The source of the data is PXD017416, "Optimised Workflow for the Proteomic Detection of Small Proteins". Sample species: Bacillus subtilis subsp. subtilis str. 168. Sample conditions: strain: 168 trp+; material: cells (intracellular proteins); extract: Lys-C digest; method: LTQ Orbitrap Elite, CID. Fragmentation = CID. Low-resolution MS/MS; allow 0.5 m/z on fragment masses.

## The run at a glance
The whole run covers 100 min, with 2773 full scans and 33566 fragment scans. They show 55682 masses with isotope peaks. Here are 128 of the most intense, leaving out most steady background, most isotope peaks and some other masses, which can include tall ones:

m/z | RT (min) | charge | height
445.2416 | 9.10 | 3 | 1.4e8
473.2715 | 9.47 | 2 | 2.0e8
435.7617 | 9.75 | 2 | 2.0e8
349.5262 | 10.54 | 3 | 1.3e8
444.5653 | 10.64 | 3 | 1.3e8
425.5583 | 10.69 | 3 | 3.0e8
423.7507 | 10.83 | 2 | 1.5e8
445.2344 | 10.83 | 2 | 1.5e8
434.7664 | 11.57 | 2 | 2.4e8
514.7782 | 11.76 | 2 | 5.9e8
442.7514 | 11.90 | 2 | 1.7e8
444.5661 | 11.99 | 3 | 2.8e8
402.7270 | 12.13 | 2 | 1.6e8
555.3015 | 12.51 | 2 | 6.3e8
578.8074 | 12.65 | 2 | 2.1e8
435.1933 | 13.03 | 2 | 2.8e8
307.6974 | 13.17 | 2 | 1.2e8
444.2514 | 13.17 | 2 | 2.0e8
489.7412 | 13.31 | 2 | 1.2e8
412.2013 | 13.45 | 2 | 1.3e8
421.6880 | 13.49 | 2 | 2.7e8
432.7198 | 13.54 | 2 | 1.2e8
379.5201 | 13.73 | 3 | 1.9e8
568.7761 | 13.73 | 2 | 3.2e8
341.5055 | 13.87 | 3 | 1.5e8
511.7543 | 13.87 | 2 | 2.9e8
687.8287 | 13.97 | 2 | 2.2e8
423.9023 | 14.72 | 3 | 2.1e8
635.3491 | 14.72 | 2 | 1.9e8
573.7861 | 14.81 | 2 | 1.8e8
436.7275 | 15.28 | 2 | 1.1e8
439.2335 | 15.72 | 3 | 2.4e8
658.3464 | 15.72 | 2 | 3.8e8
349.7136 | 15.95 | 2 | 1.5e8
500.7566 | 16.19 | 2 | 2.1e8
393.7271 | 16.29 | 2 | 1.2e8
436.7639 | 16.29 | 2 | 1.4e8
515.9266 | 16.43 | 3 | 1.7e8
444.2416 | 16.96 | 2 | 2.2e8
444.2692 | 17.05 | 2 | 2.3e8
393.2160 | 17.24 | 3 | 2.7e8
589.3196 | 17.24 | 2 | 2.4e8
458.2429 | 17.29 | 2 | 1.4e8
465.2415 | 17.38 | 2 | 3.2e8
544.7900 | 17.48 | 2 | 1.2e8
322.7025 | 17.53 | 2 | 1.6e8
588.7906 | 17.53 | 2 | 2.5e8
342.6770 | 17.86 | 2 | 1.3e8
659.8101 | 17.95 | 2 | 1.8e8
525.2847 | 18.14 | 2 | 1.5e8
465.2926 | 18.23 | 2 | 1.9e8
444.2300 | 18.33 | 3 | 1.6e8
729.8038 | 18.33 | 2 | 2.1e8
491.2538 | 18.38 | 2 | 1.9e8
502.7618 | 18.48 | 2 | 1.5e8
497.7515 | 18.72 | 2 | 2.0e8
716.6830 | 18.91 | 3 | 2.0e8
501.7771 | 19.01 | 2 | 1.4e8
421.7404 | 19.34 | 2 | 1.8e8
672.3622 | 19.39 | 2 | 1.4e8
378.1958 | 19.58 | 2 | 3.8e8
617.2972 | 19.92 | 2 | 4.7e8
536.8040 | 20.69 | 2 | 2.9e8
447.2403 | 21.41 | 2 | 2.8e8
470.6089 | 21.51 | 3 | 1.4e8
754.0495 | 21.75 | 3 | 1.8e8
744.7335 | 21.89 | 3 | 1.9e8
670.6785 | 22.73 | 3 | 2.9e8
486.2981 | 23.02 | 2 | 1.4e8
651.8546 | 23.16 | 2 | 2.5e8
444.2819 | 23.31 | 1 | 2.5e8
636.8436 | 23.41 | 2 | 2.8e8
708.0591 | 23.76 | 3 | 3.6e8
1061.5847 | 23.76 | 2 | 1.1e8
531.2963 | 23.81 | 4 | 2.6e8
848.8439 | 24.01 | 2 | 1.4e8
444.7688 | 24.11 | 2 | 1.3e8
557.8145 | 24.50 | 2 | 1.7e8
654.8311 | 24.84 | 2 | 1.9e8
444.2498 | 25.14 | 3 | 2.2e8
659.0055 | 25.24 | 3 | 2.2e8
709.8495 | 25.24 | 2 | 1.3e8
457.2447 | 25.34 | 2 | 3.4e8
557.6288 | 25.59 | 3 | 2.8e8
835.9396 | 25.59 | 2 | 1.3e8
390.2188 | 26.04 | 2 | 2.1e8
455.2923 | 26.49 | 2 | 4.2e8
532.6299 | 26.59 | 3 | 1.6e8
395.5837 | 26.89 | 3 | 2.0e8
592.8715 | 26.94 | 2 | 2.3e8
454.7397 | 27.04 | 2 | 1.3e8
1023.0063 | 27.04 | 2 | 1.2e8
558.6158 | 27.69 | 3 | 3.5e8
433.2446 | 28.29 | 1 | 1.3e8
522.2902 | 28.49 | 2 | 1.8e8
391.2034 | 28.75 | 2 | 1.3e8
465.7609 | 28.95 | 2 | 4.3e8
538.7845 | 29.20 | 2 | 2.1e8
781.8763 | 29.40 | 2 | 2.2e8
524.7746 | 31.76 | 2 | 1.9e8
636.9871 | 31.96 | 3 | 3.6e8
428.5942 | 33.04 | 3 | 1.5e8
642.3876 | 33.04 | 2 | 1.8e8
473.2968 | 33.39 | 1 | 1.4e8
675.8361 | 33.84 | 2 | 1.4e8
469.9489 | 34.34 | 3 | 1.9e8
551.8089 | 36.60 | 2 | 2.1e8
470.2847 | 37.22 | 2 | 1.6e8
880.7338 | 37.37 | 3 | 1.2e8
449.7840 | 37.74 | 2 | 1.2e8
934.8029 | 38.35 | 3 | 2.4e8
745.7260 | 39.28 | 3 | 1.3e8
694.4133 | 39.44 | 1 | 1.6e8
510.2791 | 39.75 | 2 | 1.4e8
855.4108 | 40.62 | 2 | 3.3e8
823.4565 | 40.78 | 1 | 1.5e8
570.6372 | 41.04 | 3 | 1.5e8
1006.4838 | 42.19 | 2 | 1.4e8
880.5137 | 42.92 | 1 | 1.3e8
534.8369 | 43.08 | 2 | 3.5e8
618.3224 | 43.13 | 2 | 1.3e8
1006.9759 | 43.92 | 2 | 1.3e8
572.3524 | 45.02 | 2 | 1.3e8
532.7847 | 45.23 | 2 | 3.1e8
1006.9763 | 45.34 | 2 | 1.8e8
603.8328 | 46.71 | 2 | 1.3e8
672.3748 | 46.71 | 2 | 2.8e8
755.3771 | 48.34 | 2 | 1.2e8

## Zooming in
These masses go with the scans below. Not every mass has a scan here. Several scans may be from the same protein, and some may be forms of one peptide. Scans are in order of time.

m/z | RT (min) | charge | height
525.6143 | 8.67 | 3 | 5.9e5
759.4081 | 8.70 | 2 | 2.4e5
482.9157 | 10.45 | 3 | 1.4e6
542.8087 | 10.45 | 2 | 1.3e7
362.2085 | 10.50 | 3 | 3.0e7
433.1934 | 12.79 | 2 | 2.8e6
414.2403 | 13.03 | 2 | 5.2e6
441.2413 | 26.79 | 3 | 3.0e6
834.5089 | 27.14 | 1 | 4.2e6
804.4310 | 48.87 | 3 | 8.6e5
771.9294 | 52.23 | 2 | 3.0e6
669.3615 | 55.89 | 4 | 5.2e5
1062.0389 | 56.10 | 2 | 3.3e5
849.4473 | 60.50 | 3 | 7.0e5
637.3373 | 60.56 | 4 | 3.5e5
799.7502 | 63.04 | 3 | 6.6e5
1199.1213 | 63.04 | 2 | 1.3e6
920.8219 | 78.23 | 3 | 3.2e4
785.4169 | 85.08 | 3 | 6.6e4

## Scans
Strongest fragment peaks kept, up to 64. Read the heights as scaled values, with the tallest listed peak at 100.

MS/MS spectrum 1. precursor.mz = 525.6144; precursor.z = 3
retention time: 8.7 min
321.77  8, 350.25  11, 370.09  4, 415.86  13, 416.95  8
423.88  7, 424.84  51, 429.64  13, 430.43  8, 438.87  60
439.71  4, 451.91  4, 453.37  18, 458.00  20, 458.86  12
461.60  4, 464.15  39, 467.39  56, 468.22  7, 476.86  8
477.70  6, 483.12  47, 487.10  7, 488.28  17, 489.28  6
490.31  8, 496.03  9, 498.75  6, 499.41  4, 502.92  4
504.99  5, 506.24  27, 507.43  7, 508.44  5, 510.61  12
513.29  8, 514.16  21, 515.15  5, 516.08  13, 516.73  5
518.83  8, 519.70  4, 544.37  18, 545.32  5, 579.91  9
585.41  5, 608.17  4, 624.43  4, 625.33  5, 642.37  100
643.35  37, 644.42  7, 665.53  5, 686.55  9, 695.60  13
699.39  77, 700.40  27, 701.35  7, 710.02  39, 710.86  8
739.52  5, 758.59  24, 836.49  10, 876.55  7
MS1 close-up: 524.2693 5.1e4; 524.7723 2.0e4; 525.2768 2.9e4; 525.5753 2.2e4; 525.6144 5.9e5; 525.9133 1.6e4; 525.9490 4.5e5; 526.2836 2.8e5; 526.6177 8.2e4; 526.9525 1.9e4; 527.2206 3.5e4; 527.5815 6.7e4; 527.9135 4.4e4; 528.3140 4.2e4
Annotated peaks: nothing assigned
Ranked matches: unknown

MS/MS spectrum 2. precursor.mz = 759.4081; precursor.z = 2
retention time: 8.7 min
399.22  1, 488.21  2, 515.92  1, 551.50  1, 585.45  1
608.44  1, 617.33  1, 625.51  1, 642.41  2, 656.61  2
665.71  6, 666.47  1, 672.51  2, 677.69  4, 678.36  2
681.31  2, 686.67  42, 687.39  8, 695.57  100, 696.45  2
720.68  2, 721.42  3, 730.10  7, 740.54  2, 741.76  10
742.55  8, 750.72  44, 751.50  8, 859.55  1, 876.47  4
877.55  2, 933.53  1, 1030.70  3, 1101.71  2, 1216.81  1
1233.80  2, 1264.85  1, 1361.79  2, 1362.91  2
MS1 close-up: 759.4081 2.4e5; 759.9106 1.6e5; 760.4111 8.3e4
Annotated peaks: 750.72 [prec-H2O²⁺]; 686.67 [b13²⁺]; 721.42 [b7-H2O]; 1361.79 [y13]; 1362.91 [y13 isotope]
Ranked matches:
1. RPYAPGPHGPGQRK - 99%

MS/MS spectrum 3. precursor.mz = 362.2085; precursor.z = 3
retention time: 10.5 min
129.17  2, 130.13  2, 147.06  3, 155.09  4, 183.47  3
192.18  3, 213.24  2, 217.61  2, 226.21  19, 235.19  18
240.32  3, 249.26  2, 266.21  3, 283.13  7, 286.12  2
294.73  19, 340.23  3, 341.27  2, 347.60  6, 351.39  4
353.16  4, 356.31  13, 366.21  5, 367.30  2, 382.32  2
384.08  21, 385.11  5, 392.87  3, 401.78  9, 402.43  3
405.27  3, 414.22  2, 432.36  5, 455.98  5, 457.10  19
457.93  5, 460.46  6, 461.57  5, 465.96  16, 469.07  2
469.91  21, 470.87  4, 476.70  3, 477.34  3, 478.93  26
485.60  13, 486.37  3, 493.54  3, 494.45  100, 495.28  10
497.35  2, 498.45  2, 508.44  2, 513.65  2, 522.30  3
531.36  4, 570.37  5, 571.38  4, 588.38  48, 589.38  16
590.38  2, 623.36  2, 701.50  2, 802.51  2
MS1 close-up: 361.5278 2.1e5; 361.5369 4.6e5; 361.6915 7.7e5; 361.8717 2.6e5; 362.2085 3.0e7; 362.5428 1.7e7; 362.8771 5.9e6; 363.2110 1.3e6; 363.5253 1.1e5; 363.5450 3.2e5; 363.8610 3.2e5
Annotated peaks: 494.45 [y9²⁺]; 588.38 [y5]; 469.91 [b9²⁺]; 384.08 [b4]; 457.10 [y8-H2O²⁺ or y8-NH3²⁺]; 294.73 [y5²⁺]; 465.96 [y8²⁺]; 589.38 [y5 isotope]; 485.60 [y9-H2O²⁺ or y9-NH3²⁺]; 401.78 [y7²⁺]; 283.13 [b3]; 366.21 [b4-H2O]; 385.11 [b4 isotope]; 432.36 [y3]; 531.36 [y4]; 351.39 [y6²⁺]; 155.09 [b2]; 405.27 [b8²⁺]; 147.06 [y1]; 701.50 [y6]; 367.30 [b4-H2O isotope]; 497.35 [b5]; 802.51 [y7]
Ranked matches:
1. PGQTIGVREK - 99%

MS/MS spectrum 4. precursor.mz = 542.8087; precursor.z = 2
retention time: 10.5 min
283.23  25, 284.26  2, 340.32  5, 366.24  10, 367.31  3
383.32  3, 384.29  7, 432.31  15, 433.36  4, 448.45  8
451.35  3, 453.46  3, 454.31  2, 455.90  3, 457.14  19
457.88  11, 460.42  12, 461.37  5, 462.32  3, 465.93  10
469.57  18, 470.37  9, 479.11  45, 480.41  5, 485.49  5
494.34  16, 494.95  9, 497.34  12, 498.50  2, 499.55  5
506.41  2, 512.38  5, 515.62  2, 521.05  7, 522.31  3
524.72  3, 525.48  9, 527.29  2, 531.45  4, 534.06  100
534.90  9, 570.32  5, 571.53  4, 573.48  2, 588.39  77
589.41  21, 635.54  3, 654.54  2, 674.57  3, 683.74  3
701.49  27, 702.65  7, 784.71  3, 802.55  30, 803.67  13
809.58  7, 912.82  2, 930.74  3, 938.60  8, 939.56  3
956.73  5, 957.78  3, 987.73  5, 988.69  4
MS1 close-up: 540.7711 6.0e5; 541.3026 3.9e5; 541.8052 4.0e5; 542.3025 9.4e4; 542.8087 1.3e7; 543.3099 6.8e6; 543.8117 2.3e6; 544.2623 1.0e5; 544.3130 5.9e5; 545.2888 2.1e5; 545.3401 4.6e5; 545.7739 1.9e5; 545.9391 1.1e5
The same neutral mass as scan 3, at another charge and at about the same time. The peaks in common include that scan's b5, y3, y4, y5, y6, y7, y8²⁺ and y9²⁺.
Annotated peaks: 534.06 [prec-H2O²⁺]; 588.39 [y5]; 802.55 [y7]; 701.49 [y6]; 283.23 [b3]; 589.41 [y5 isotope]; 494.34 [y9²⁺]; 432.31 [y3]; 803.67 [y7 isotope]; 497.34 [b5]; 465.93 [y8²⁺]; 366.24 [b4-H2O]; 938.60 [b9]; 384.29 [b4]; 809.58 [b8]; 702.65 [y6 isotope]; 570.32 [y5-H2O]; 531.45 [y4]; 433.36 [y3 isotope]; 939.56 [b9 isotope]; 498.50 [b5 isotope]
Ranked matches:
1. PGQTIGVREK - 99%

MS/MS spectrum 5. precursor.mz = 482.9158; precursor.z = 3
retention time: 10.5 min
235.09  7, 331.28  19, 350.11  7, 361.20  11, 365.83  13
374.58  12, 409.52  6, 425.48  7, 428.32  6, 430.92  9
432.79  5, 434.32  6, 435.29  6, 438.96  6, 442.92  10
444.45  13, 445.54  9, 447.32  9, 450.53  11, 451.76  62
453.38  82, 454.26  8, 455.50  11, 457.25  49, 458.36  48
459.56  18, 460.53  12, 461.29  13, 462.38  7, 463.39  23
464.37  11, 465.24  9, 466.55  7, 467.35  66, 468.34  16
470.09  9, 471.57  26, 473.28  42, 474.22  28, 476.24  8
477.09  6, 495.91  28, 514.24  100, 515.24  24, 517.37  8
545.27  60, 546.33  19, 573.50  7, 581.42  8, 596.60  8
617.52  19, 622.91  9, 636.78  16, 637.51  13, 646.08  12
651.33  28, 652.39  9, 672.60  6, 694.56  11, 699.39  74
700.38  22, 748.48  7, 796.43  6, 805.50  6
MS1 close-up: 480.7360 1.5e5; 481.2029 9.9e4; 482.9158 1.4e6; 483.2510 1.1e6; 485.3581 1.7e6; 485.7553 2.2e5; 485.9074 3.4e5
Annotated peaks: 514.24 [y5]; 699.39 [b6]; 467.35 [b8²⁺]; 451.76 [y9²⁺]; 545.27 [b4]; 457.25 [y4]; 651.33 [y6]; 495.91 [b9²⁺]; 515.24 [y5 isotope]; 700.38 [b6 isotope]; 546.33 [b4 isotope]; 617.52 [y12²⁺]; 636.78 [b12²⁺]; 652.39 [y6 isotope]; 350.11 [b6²⁺]; 748.48 [y7]; 796.43 [b7]; 805.50 [y8]
Ranked matches:
1. [Carbamidomethyl]-RPYAPGPHGPGQR - 60%
2. none of these - 40%

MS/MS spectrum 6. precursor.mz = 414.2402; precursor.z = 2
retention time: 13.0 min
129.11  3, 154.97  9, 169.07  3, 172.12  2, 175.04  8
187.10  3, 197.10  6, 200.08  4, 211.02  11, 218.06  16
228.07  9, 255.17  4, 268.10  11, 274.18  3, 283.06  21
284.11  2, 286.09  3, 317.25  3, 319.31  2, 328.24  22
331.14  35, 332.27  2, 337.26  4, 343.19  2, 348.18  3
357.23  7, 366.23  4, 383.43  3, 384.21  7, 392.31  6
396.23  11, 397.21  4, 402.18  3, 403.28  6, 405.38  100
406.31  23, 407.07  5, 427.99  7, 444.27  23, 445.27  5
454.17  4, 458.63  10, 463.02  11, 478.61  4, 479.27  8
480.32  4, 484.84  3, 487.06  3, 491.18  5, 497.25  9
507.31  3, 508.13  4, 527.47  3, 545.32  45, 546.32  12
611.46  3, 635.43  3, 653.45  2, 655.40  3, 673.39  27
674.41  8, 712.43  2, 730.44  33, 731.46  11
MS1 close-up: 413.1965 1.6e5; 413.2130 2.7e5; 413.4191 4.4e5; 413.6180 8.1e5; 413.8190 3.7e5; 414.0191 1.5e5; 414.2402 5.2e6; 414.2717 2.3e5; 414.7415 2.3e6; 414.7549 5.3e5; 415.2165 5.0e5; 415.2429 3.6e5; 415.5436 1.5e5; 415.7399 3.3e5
Against scan 4, the neutral mass is about 257.14 Da lighter. Shared peaks include that scan's b3, b4 and b5. Moved by the same mass: that scan's y3 to 175.04 (y1 here), y4 to 274.18 (y2 here), y5 to 331.14 (y3 here), y6 to 444.27 (y4 here), y7 to 545.32 (y5 here).
Annotated peaks: 405.38 [prec-H2O²⁺]; 545.32 [y5]; 331.14 [y3]; 730.44 [y7]; 673.39 [y6]; 444.27 [y4]; 328.24 [y6-H2O²⁺]; 283.06 [b3]; 546.32 [y5 isotope]; 731.46 [y7 isotope]; 154.97 [b2]; 497.25 [b5]; 674.41 [y6 isotope]; 175.04 [y1]; 479.27 [b5-H2O]; 384.21 [b4]; 445.27 [y4 isotope]; 255.17 [a3]; 274.18 [y2]; 655.40 [y6-H2O]; 653.45 [b7]; 712.43 [y7-H2O]
Ranked matches:
1. PGQTIGVR - 99%

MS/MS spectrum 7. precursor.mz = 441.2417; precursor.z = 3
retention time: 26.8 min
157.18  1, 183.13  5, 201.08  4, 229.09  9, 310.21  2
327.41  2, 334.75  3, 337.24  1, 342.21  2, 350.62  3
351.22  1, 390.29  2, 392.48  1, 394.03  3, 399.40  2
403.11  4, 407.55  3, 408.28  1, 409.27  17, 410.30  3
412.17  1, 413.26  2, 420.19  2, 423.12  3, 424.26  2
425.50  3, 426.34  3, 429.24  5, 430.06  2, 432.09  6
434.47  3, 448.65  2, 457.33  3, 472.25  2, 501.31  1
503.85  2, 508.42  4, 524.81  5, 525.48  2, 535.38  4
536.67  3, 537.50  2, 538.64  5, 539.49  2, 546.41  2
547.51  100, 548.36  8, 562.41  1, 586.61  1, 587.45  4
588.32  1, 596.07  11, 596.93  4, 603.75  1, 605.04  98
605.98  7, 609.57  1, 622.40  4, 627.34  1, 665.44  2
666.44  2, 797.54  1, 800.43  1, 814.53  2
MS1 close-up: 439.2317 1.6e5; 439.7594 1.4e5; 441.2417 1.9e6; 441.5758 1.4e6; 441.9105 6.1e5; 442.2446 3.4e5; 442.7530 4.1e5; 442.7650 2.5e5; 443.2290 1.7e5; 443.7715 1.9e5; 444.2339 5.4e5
Annotated peaks: 547.51 [y9²⁺]; 605.04 [y10²⁺]; 409.27 [y3]; 596.07 [y10-H2O²⁺]; 229.09 [b2]; 508.42 [y4]; 201.08 [a2]; 622.40 [y5]; 457.33 [b8²⁺]; 410.30 [y3 isotope]; 310.21 [y2]; 503.85 [y8²⁺]
Ranked matches:
1. LDSRLDNVVYK - 99%

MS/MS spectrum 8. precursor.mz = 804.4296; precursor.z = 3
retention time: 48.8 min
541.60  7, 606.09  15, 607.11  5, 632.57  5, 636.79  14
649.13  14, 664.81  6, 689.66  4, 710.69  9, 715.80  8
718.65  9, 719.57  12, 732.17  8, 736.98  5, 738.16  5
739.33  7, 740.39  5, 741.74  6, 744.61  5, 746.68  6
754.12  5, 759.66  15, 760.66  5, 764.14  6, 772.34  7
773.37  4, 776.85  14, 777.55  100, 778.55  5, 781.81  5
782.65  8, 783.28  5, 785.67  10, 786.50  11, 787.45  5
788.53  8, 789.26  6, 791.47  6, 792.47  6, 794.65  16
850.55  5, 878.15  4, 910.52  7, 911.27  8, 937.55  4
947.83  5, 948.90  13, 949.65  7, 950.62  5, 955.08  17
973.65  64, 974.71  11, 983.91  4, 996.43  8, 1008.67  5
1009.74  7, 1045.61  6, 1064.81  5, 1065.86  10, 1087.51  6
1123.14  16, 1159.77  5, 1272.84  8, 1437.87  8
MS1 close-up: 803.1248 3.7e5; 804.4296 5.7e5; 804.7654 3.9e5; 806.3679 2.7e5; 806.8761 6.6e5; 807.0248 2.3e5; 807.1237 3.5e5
Annotated peaks: nothing assigned
Ranked matches: not identified

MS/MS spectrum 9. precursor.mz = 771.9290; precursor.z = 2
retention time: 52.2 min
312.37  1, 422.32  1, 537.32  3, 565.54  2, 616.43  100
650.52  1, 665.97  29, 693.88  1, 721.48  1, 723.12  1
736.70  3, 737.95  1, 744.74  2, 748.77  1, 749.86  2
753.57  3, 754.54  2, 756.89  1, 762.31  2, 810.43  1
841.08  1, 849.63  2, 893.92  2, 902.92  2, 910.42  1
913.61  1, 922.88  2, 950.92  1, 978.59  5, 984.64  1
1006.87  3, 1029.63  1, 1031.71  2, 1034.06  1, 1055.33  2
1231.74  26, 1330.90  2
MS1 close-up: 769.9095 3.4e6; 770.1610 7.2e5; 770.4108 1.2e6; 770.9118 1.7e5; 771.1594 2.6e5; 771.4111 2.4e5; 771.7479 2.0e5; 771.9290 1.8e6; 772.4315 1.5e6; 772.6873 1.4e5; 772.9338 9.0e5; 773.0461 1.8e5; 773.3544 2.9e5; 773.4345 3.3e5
Annotated peaks: 616.43 [y11²⁺]; 665.97 [y12²⁺]; 1231.74 [y11]; 978.59 [y8]; 537.32 [y4]; 1006.87 [b10]; 849.63 [y7]; 721.48 [y6]; 650.52 [y5]
Ranked matches:
1. LVVPGVEQALDQFK - 99%

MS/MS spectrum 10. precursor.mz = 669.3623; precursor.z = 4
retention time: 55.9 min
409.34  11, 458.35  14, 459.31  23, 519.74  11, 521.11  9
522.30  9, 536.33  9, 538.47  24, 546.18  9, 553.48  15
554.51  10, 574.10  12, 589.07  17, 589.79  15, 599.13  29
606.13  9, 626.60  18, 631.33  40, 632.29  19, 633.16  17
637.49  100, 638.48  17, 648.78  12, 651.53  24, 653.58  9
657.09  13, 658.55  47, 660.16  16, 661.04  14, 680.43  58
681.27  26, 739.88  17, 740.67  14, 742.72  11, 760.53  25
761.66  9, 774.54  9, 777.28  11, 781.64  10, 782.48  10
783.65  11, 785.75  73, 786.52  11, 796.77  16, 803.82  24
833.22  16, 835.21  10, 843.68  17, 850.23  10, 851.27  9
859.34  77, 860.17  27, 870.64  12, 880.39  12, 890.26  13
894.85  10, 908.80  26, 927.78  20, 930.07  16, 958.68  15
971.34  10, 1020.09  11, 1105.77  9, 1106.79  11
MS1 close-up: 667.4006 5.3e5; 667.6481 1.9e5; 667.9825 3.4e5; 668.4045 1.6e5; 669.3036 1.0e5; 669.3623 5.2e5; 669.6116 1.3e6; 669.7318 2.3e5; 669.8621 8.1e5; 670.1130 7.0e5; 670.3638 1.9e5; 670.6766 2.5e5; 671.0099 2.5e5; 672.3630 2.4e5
Annotated peaks: 637.49 [b5]; 859.34 [y8 or b14²⁺]; 785.75 [b13²⁺]; 680.43 [b11²⁺ or y18³⁺]; 658.55 [y12²⁺]; 631.33 [y6]; 599.13 [b10²⁺]; 908.80 [b15²⁺]; 760.53 [y7]; 927.78 [y16²⁺]; 632.29 [y6 isotope]; 739.88 [y13²⁺]; 638.48 [b5 isotope]; 796.77 [y14²⁺]; 958.68 [y9]; 971.34 [y17²⁺]; 761.66 [y7 isotope]; 1105.77 [y10]
Ranked matches:
1. ETRLHPSDFIYPIFVVEGLEGKK - 99%

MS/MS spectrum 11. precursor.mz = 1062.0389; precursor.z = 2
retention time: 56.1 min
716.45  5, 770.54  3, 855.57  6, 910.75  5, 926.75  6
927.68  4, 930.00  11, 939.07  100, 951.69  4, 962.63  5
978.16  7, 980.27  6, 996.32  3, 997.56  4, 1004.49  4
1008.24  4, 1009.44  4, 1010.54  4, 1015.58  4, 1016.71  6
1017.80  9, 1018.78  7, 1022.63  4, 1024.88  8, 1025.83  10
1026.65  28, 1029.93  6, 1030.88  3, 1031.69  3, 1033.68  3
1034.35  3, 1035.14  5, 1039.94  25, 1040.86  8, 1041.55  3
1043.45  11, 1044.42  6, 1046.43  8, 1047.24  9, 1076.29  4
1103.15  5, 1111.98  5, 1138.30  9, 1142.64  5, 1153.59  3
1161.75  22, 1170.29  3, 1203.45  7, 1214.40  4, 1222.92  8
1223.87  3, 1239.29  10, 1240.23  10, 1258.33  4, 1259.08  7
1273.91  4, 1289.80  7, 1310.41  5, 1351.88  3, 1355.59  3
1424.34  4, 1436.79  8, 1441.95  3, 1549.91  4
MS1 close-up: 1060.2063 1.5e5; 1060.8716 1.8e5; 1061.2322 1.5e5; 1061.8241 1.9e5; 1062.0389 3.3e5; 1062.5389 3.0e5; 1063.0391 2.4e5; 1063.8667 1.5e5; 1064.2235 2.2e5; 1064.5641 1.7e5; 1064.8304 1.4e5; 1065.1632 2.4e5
Annotated peaks: 939.07 [y16²⁺]; 1161.75 [y10]; 930.00 [y16-H2O²⁺]; 1436.79 [y12]; 1289.80 [y11]; 962.63 [b8]; 951.69 [y8]; 1549.91 [y13]; 1041.55 [b9-H2O]
Ranked matches:
1. FVPETLM[Oxidation]QPLDEIQTAFK - 90%

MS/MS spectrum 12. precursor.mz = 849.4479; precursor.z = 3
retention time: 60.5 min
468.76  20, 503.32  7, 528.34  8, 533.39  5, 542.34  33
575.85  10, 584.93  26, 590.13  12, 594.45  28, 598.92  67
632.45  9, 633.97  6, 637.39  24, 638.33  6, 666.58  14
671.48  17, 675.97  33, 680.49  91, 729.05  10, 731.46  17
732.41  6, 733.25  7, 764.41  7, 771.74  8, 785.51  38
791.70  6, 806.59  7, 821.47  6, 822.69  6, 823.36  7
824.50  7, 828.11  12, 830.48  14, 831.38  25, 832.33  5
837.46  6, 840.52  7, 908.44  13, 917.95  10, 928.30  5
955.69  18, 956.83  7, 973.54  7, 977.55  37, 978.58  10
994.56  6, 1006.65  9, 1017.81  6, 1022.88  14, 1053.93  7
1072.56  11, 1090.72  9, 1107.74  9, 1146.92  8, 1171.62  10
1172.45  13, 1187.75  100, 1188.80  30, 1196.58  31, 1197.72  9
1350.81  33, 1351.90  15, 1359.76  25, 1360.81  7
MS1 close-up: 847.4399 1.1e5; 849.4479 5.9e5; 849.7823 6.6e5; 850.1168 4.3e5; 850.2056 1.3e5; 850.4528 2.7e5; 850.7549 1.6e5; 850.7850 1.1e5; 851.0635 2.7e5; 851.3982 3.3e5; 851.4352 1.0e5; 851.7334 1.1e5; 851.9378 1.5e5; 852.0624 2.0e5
Relative to scan 10, this peptide measures about 128.10 Da lighter. The peaks in common include scan 10's b5, b10²⁺ and b13²⁺. Shifted by that mass, divided by the ion's charge: scan 10's y6 to 503.32 (y5 here), y7 to 632.45 (y6 here), y9 to 830.48 (y8 here), y10 to 977.55 (y9 here), y12²⁺ to 594.45 (y11²⁺ here).
Annotated peaks: 1187.75 [y11]; 680.49 [b11²⁺]; 598.92 [b10²⁺]; 785.51 [b13²⁺]; 977.55 [y9]; 675.97 [y12²⁺]; 1350.81 [y12]; 542.34 [b9²⁺]; 1196.58 [b10]; 1188.80 [y11 isotope]; 594.45 [y11²⁺]; 1359.76 [b11]; 637.39 [b5]; 468.76 [b8²⁺]; 955.69 [y17²⁺]; 731.46 [y7]; 671.48 [b11-H2O²⁺]; 1351.90 [y12 isotope]; 830.48 [y8]; 1022.88 [b17²⁺]; 908.44 [b15²⁺ or a8]; 1172.45 [b20²⁺]; 729.05 [b12²⁺]; 978.58 [y9 isotope]; 1107.74 [b19²⁺]; 1197.72 [b10 isotope]; 632.45 [y6]; 1090.72 [y10]; 1360.81 [b11 isotope]; 503.32 [y5]; 638.33 [b5 isotope]; 821.47 [b7]
Ranked matches:
1. ETRLHPSDFIYPIFVVEGLEGK - 99%

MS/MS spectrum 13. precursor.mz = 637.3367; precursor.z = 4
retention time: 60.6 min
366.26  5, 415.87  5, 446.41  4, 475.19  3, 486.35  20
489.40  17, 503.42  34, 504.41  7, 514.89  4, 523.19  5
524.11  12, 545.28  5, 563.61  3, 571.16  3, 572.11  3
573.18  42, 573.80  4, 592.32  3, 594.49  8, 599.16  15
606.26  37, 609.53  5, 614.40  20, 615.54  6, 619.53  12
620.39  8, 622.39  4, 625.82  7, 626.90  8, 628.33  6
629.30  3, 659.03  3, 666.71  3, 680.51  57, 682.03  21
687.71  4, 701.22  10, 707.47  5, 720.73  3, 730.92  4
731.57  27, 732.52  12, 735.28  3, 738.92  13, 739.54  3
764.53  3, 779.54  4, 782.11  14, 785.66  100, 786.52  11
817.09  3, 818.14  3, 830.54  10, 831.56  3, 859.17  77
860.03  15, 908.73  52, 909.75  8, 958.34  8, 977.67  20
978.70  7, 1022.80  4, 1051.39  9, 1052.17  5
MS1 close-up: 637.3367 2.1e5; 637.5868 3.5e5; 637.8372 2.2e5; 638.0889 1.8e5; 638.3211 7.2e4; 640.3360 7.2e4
The same neutral mass as scan 12, in a different charge state and at about the same time. Shared peaks include scan 12's b11²⁺, b13²⁺, b17²⁺, y5, y7, y8, y9 and y11²⁺.
Annotated peaks: 785.66 [b13²⁺]; 859.17 [b14²⁺]; 680.51 [b11²⁺]; 908.73 [b15²⁺]; 573.18 [b14³⁺]; 606.26 [b15³⁺]; 503.42 [y5]; 731.57 [y7]; 614.40 [y6-H2O]; 486.35 [y5-NH3 or b12³⁺]; 977.67 [y9]; 489.40 [y9²⁺]; 599.16 [b10²⁺]; 782.11 [b20³⁺]; 738.92 [b19³⁺]; 619.53 [b5-H2O]; 524.11 [b13³⁺]; 701.22 [b18³⁺]; 830.54 [y8]; 1051.39 [b18²⁺]; 958.34 [b16²⁺]; 594.49 [y11²⁺]; 504.41 [y5 isotope]; 978.70 [y9 isotope]; 615.54 [y6-H2O isotope]; 1022.80 [b17²⁺]; 446.41 [y4]; 831.56 [y8 isotope]
Ranked matches:
1. ETRLHPSDFIYPIFVVEGLEGK - 99%

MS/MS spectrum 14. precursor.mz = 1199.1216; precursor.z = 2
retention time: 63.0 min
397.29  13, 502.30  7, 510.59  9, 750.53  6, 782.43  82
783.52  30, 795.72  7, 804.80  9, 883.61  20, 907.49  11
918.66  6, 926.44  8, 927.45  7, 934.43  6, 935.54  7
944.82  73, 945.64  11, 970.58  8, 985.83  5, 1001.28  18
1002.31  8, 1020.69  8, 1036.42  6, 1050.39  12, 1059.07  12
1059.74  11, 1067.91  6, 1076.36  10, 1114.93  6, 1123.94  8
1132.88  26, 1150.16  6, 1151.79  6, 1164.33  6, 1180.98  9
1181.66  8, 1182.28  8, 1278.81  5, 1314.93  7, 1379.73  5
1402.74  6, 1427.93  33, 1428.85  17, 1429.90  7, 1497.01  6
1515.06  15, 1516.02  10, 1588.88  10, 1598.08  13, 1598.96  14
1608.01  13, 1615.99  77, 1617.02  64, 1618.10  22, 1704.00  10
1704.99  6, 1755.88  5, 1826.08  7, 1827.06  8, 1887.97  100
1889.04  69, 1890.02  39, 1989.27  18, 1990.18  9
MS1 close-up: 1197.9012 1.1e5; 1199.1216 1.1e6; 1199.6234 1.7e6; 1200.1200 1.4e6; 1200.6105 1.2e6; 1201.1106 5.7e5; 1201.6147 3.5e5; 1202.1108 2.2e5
Annotated peaks: 1887.97 [y16]; 782.43 [y6]; 1615.99 [b15]; 944.82 [y16²⁺]; 1889.04 [y16 isotope]; 1617.02 [b15 isotope]; 1427.93 [b13]; 783.52 [y6 isotope]; 1132.88 [b20²⁺]; 883.61 [y7]; 1001.28 [y17²⁺]; 1989.27 [b18]; 1428.85 [b13 isotope]; 1515.06 [b14]; 1598.96 [b15-NH3]; 1598.08 [b15-H2O]; 397.29 [b4]; 1516.02 [b14 isotope]; 1588.88 [y13]; 1704.00 [y14]; 1990.18 [b18 isotope]; 510.59 [b5]; 1827.06 [b17 isotope]; 970.58 [y8]; 935.54 [y16-H2O²⁺]; 1826.08 [b17]; 1314.93 [b12]; 1402.74 [y11]; 1151.79 [b11]; 1497.01 [b14-H2O]; 1704.99 [y14 isotope]
Ranked matches:
1. VLAIIPSN[Deamidated]GERYLSTPLYQFD - 90%

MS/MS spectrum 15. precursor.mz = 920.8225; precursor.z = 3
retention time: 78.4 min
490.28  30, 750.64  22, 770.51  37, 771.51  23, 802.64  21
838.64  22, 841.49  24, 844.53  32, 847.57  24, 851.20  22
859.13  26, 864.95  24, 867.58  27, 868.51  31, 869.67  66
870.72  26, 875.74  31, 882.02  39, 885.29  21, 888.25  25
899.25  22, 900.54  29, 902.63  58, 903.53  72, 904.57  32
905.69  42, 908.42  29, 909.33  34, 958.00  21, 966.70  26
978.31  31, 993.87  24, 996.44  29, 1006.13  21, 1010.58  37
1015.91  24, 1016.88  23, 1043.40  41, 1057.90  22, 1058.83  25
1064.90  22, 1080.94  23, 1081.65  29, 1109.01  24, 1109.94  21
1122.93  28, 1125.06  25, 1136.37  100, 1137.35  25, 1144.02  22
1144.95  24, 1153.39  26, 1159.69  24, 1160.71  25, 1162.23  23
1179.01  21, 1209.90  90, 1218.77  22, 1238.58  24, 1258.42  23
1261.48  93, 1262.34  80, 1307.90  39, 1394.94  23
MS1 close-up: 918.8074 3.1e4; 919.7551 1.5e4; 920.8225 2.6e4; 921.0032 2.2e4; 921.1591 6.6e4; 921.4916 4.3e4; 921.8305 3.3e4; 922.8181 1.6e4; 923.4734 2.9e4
Annotated peaks: 1136.37 [b21²⁺]; 1209.90 [b22²⁺]; 869.67 [b9]; 1307.90 [b24²⁺ or b13]; 1010.58 [y8]; 770.51 [b8]; 490.28 [y4]; 1081.65 [b11]; 996.44 [y17²⁺]; 870.72 [b9 isotope]; 966.70 [b10]; 1238.58 [y10]; 847.57 [y7]; 771.51 [b8 isotope]; 1258.42 [b23²⁺]; 1162.23 [y21²⁺]; 1218.77 [y22²⁺]; 1006.13 [b19-H2O²⁺]
Ranked matches:
1. [Delta:H(2)C(2)]-IQGIGAGFVPDILNTEVYDEIFPVK - 85%
2. none of these - 15%

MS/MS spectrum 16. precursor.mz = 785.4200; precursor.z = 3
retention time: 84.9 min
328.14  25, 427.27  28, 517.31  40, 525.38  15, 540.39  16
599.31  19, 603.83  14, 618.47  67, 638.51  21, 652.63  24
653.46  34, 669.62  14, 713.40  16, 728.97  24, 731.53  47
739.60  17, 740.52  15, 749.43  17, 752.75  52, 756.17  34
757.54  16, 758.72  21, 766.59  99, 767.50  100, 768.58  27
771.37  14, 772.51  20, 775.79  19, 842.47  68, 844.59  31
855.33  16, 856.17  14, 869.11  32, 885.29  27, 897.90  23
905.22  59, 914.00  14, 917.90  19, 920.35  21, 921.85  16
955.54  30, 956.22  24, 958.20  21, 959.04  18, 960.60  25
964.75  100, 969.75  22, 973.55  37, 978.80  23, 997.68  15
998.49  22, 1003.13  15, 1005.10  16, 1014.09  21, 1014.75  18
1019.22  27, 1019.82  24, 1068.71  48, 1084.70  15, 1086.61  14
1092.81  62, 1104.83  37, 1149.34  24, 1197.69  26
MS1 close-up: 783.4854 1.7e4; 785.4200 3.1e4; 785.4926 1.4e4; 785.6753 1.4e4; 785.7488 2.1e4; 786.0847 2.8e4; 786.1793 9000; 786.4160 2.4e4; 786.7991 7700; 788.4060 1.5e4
Annotated peaks: 964.75 [y17²⁺]; 618.47 [y5]; 731.53 [y6]; 517.31 [y4]; 973.55 [y8]; 1104.83 [b20²⁺]; 756.17 [b14²⁺]; 869.11 [b16²⁺]; 844.59 [y7]; 955.54 [y8-H2O or y17-H2O²⁺]; 427.27 [b4]; 885.29 [b8]; 1197.69 [b11]; 328.14 [b3]; 998.49 [b9]; 1014.09 [y18²⁺]; 772.51 [b7]; 599.31 [b11²⁺]; 713.40 [y6-H2O]; 1086.61 [y9]; 914.00 [y16²⁺]
Ranked matches:
1. [Delta:H(2)C(2)]-DGEVTDEILQAALEIITEQLK - 85%
2. none of these - 15%

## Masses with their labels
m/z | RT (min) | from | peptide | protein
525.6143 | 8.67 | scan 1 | unlabelled | -
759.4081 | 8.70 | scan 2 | RPYAPGPHGPGQRK | rpsD
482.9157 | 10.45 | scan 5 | [Carbamidomethyl]-RPYAPGPHGPGQR (uncertain) | rpsD, if the peptide is right
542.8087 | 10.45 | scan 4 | PGQTIGVREK | rpsD
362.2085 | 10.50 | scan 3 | PGQTIGVREK | rpsD
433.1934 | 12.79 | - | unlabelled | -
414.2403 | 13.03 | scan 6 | PGQTIGVR | rpsD
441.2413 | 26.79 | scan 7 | LDSRLDNVVYK | rpsD
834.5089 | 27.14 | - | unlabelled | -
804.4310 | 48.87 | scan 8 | unlabelled | -
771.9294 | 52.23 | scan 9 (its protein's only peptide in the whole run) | LVVPGVEQALDQFK | sspD (rests on one peptide)
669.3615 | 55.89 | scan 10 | ETRLHPSDFIYPIFVVEGLEGKK | hemB
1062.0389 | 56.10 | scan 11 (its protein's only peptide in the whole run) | FVPETLM[Oxidation]QPLDEIQTAFK | trpB (rests on one peptide)
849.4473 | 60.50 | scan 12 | ETRLHPSDFIYPIFVVEGLEGK | hemB
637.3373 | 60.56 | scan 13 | ETRLHPSDFIYPIFVVEGLEGK | hemB
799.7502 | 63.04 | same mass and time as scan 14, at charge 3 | VLAIIPSN[Deamidated]GERYLSTPLYQFD | cysK
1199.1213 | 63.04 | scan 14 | VLAIIPSN[Deamidated]GERYLSTPLYQFD | cysK
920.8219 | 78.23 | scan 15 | [Delta:H(2)C(2)]-IQGIGAGFVPDILNTEVYDEIFPVK | cysK
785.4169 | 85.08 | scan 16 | [Delta:H(2)C(2)]-DGEVTDEILQAALEIITEQLK | yqaE

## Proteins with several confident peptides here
- Scans 2, 3, 4, 6 and 7: 4 peptides of Small ribosomal subunit protein uS4 (rpsD, P21466). These scans cover residues 29-42, 90-100 and 135-144 of its 200 residues. Scan 5 may belong here too.
- Scans 10, 12 and 13: 2 peptides of Delta-aminolevulinic acid dehydratase (hemB, P30950). These scans cover residues 23-45 of its 324 residues.
- Scans 14 and 15: 2 peptides of Cysteine synthase (cysK, P37887). These scans cover residues 221-245 and 288-308 of its 308 residues.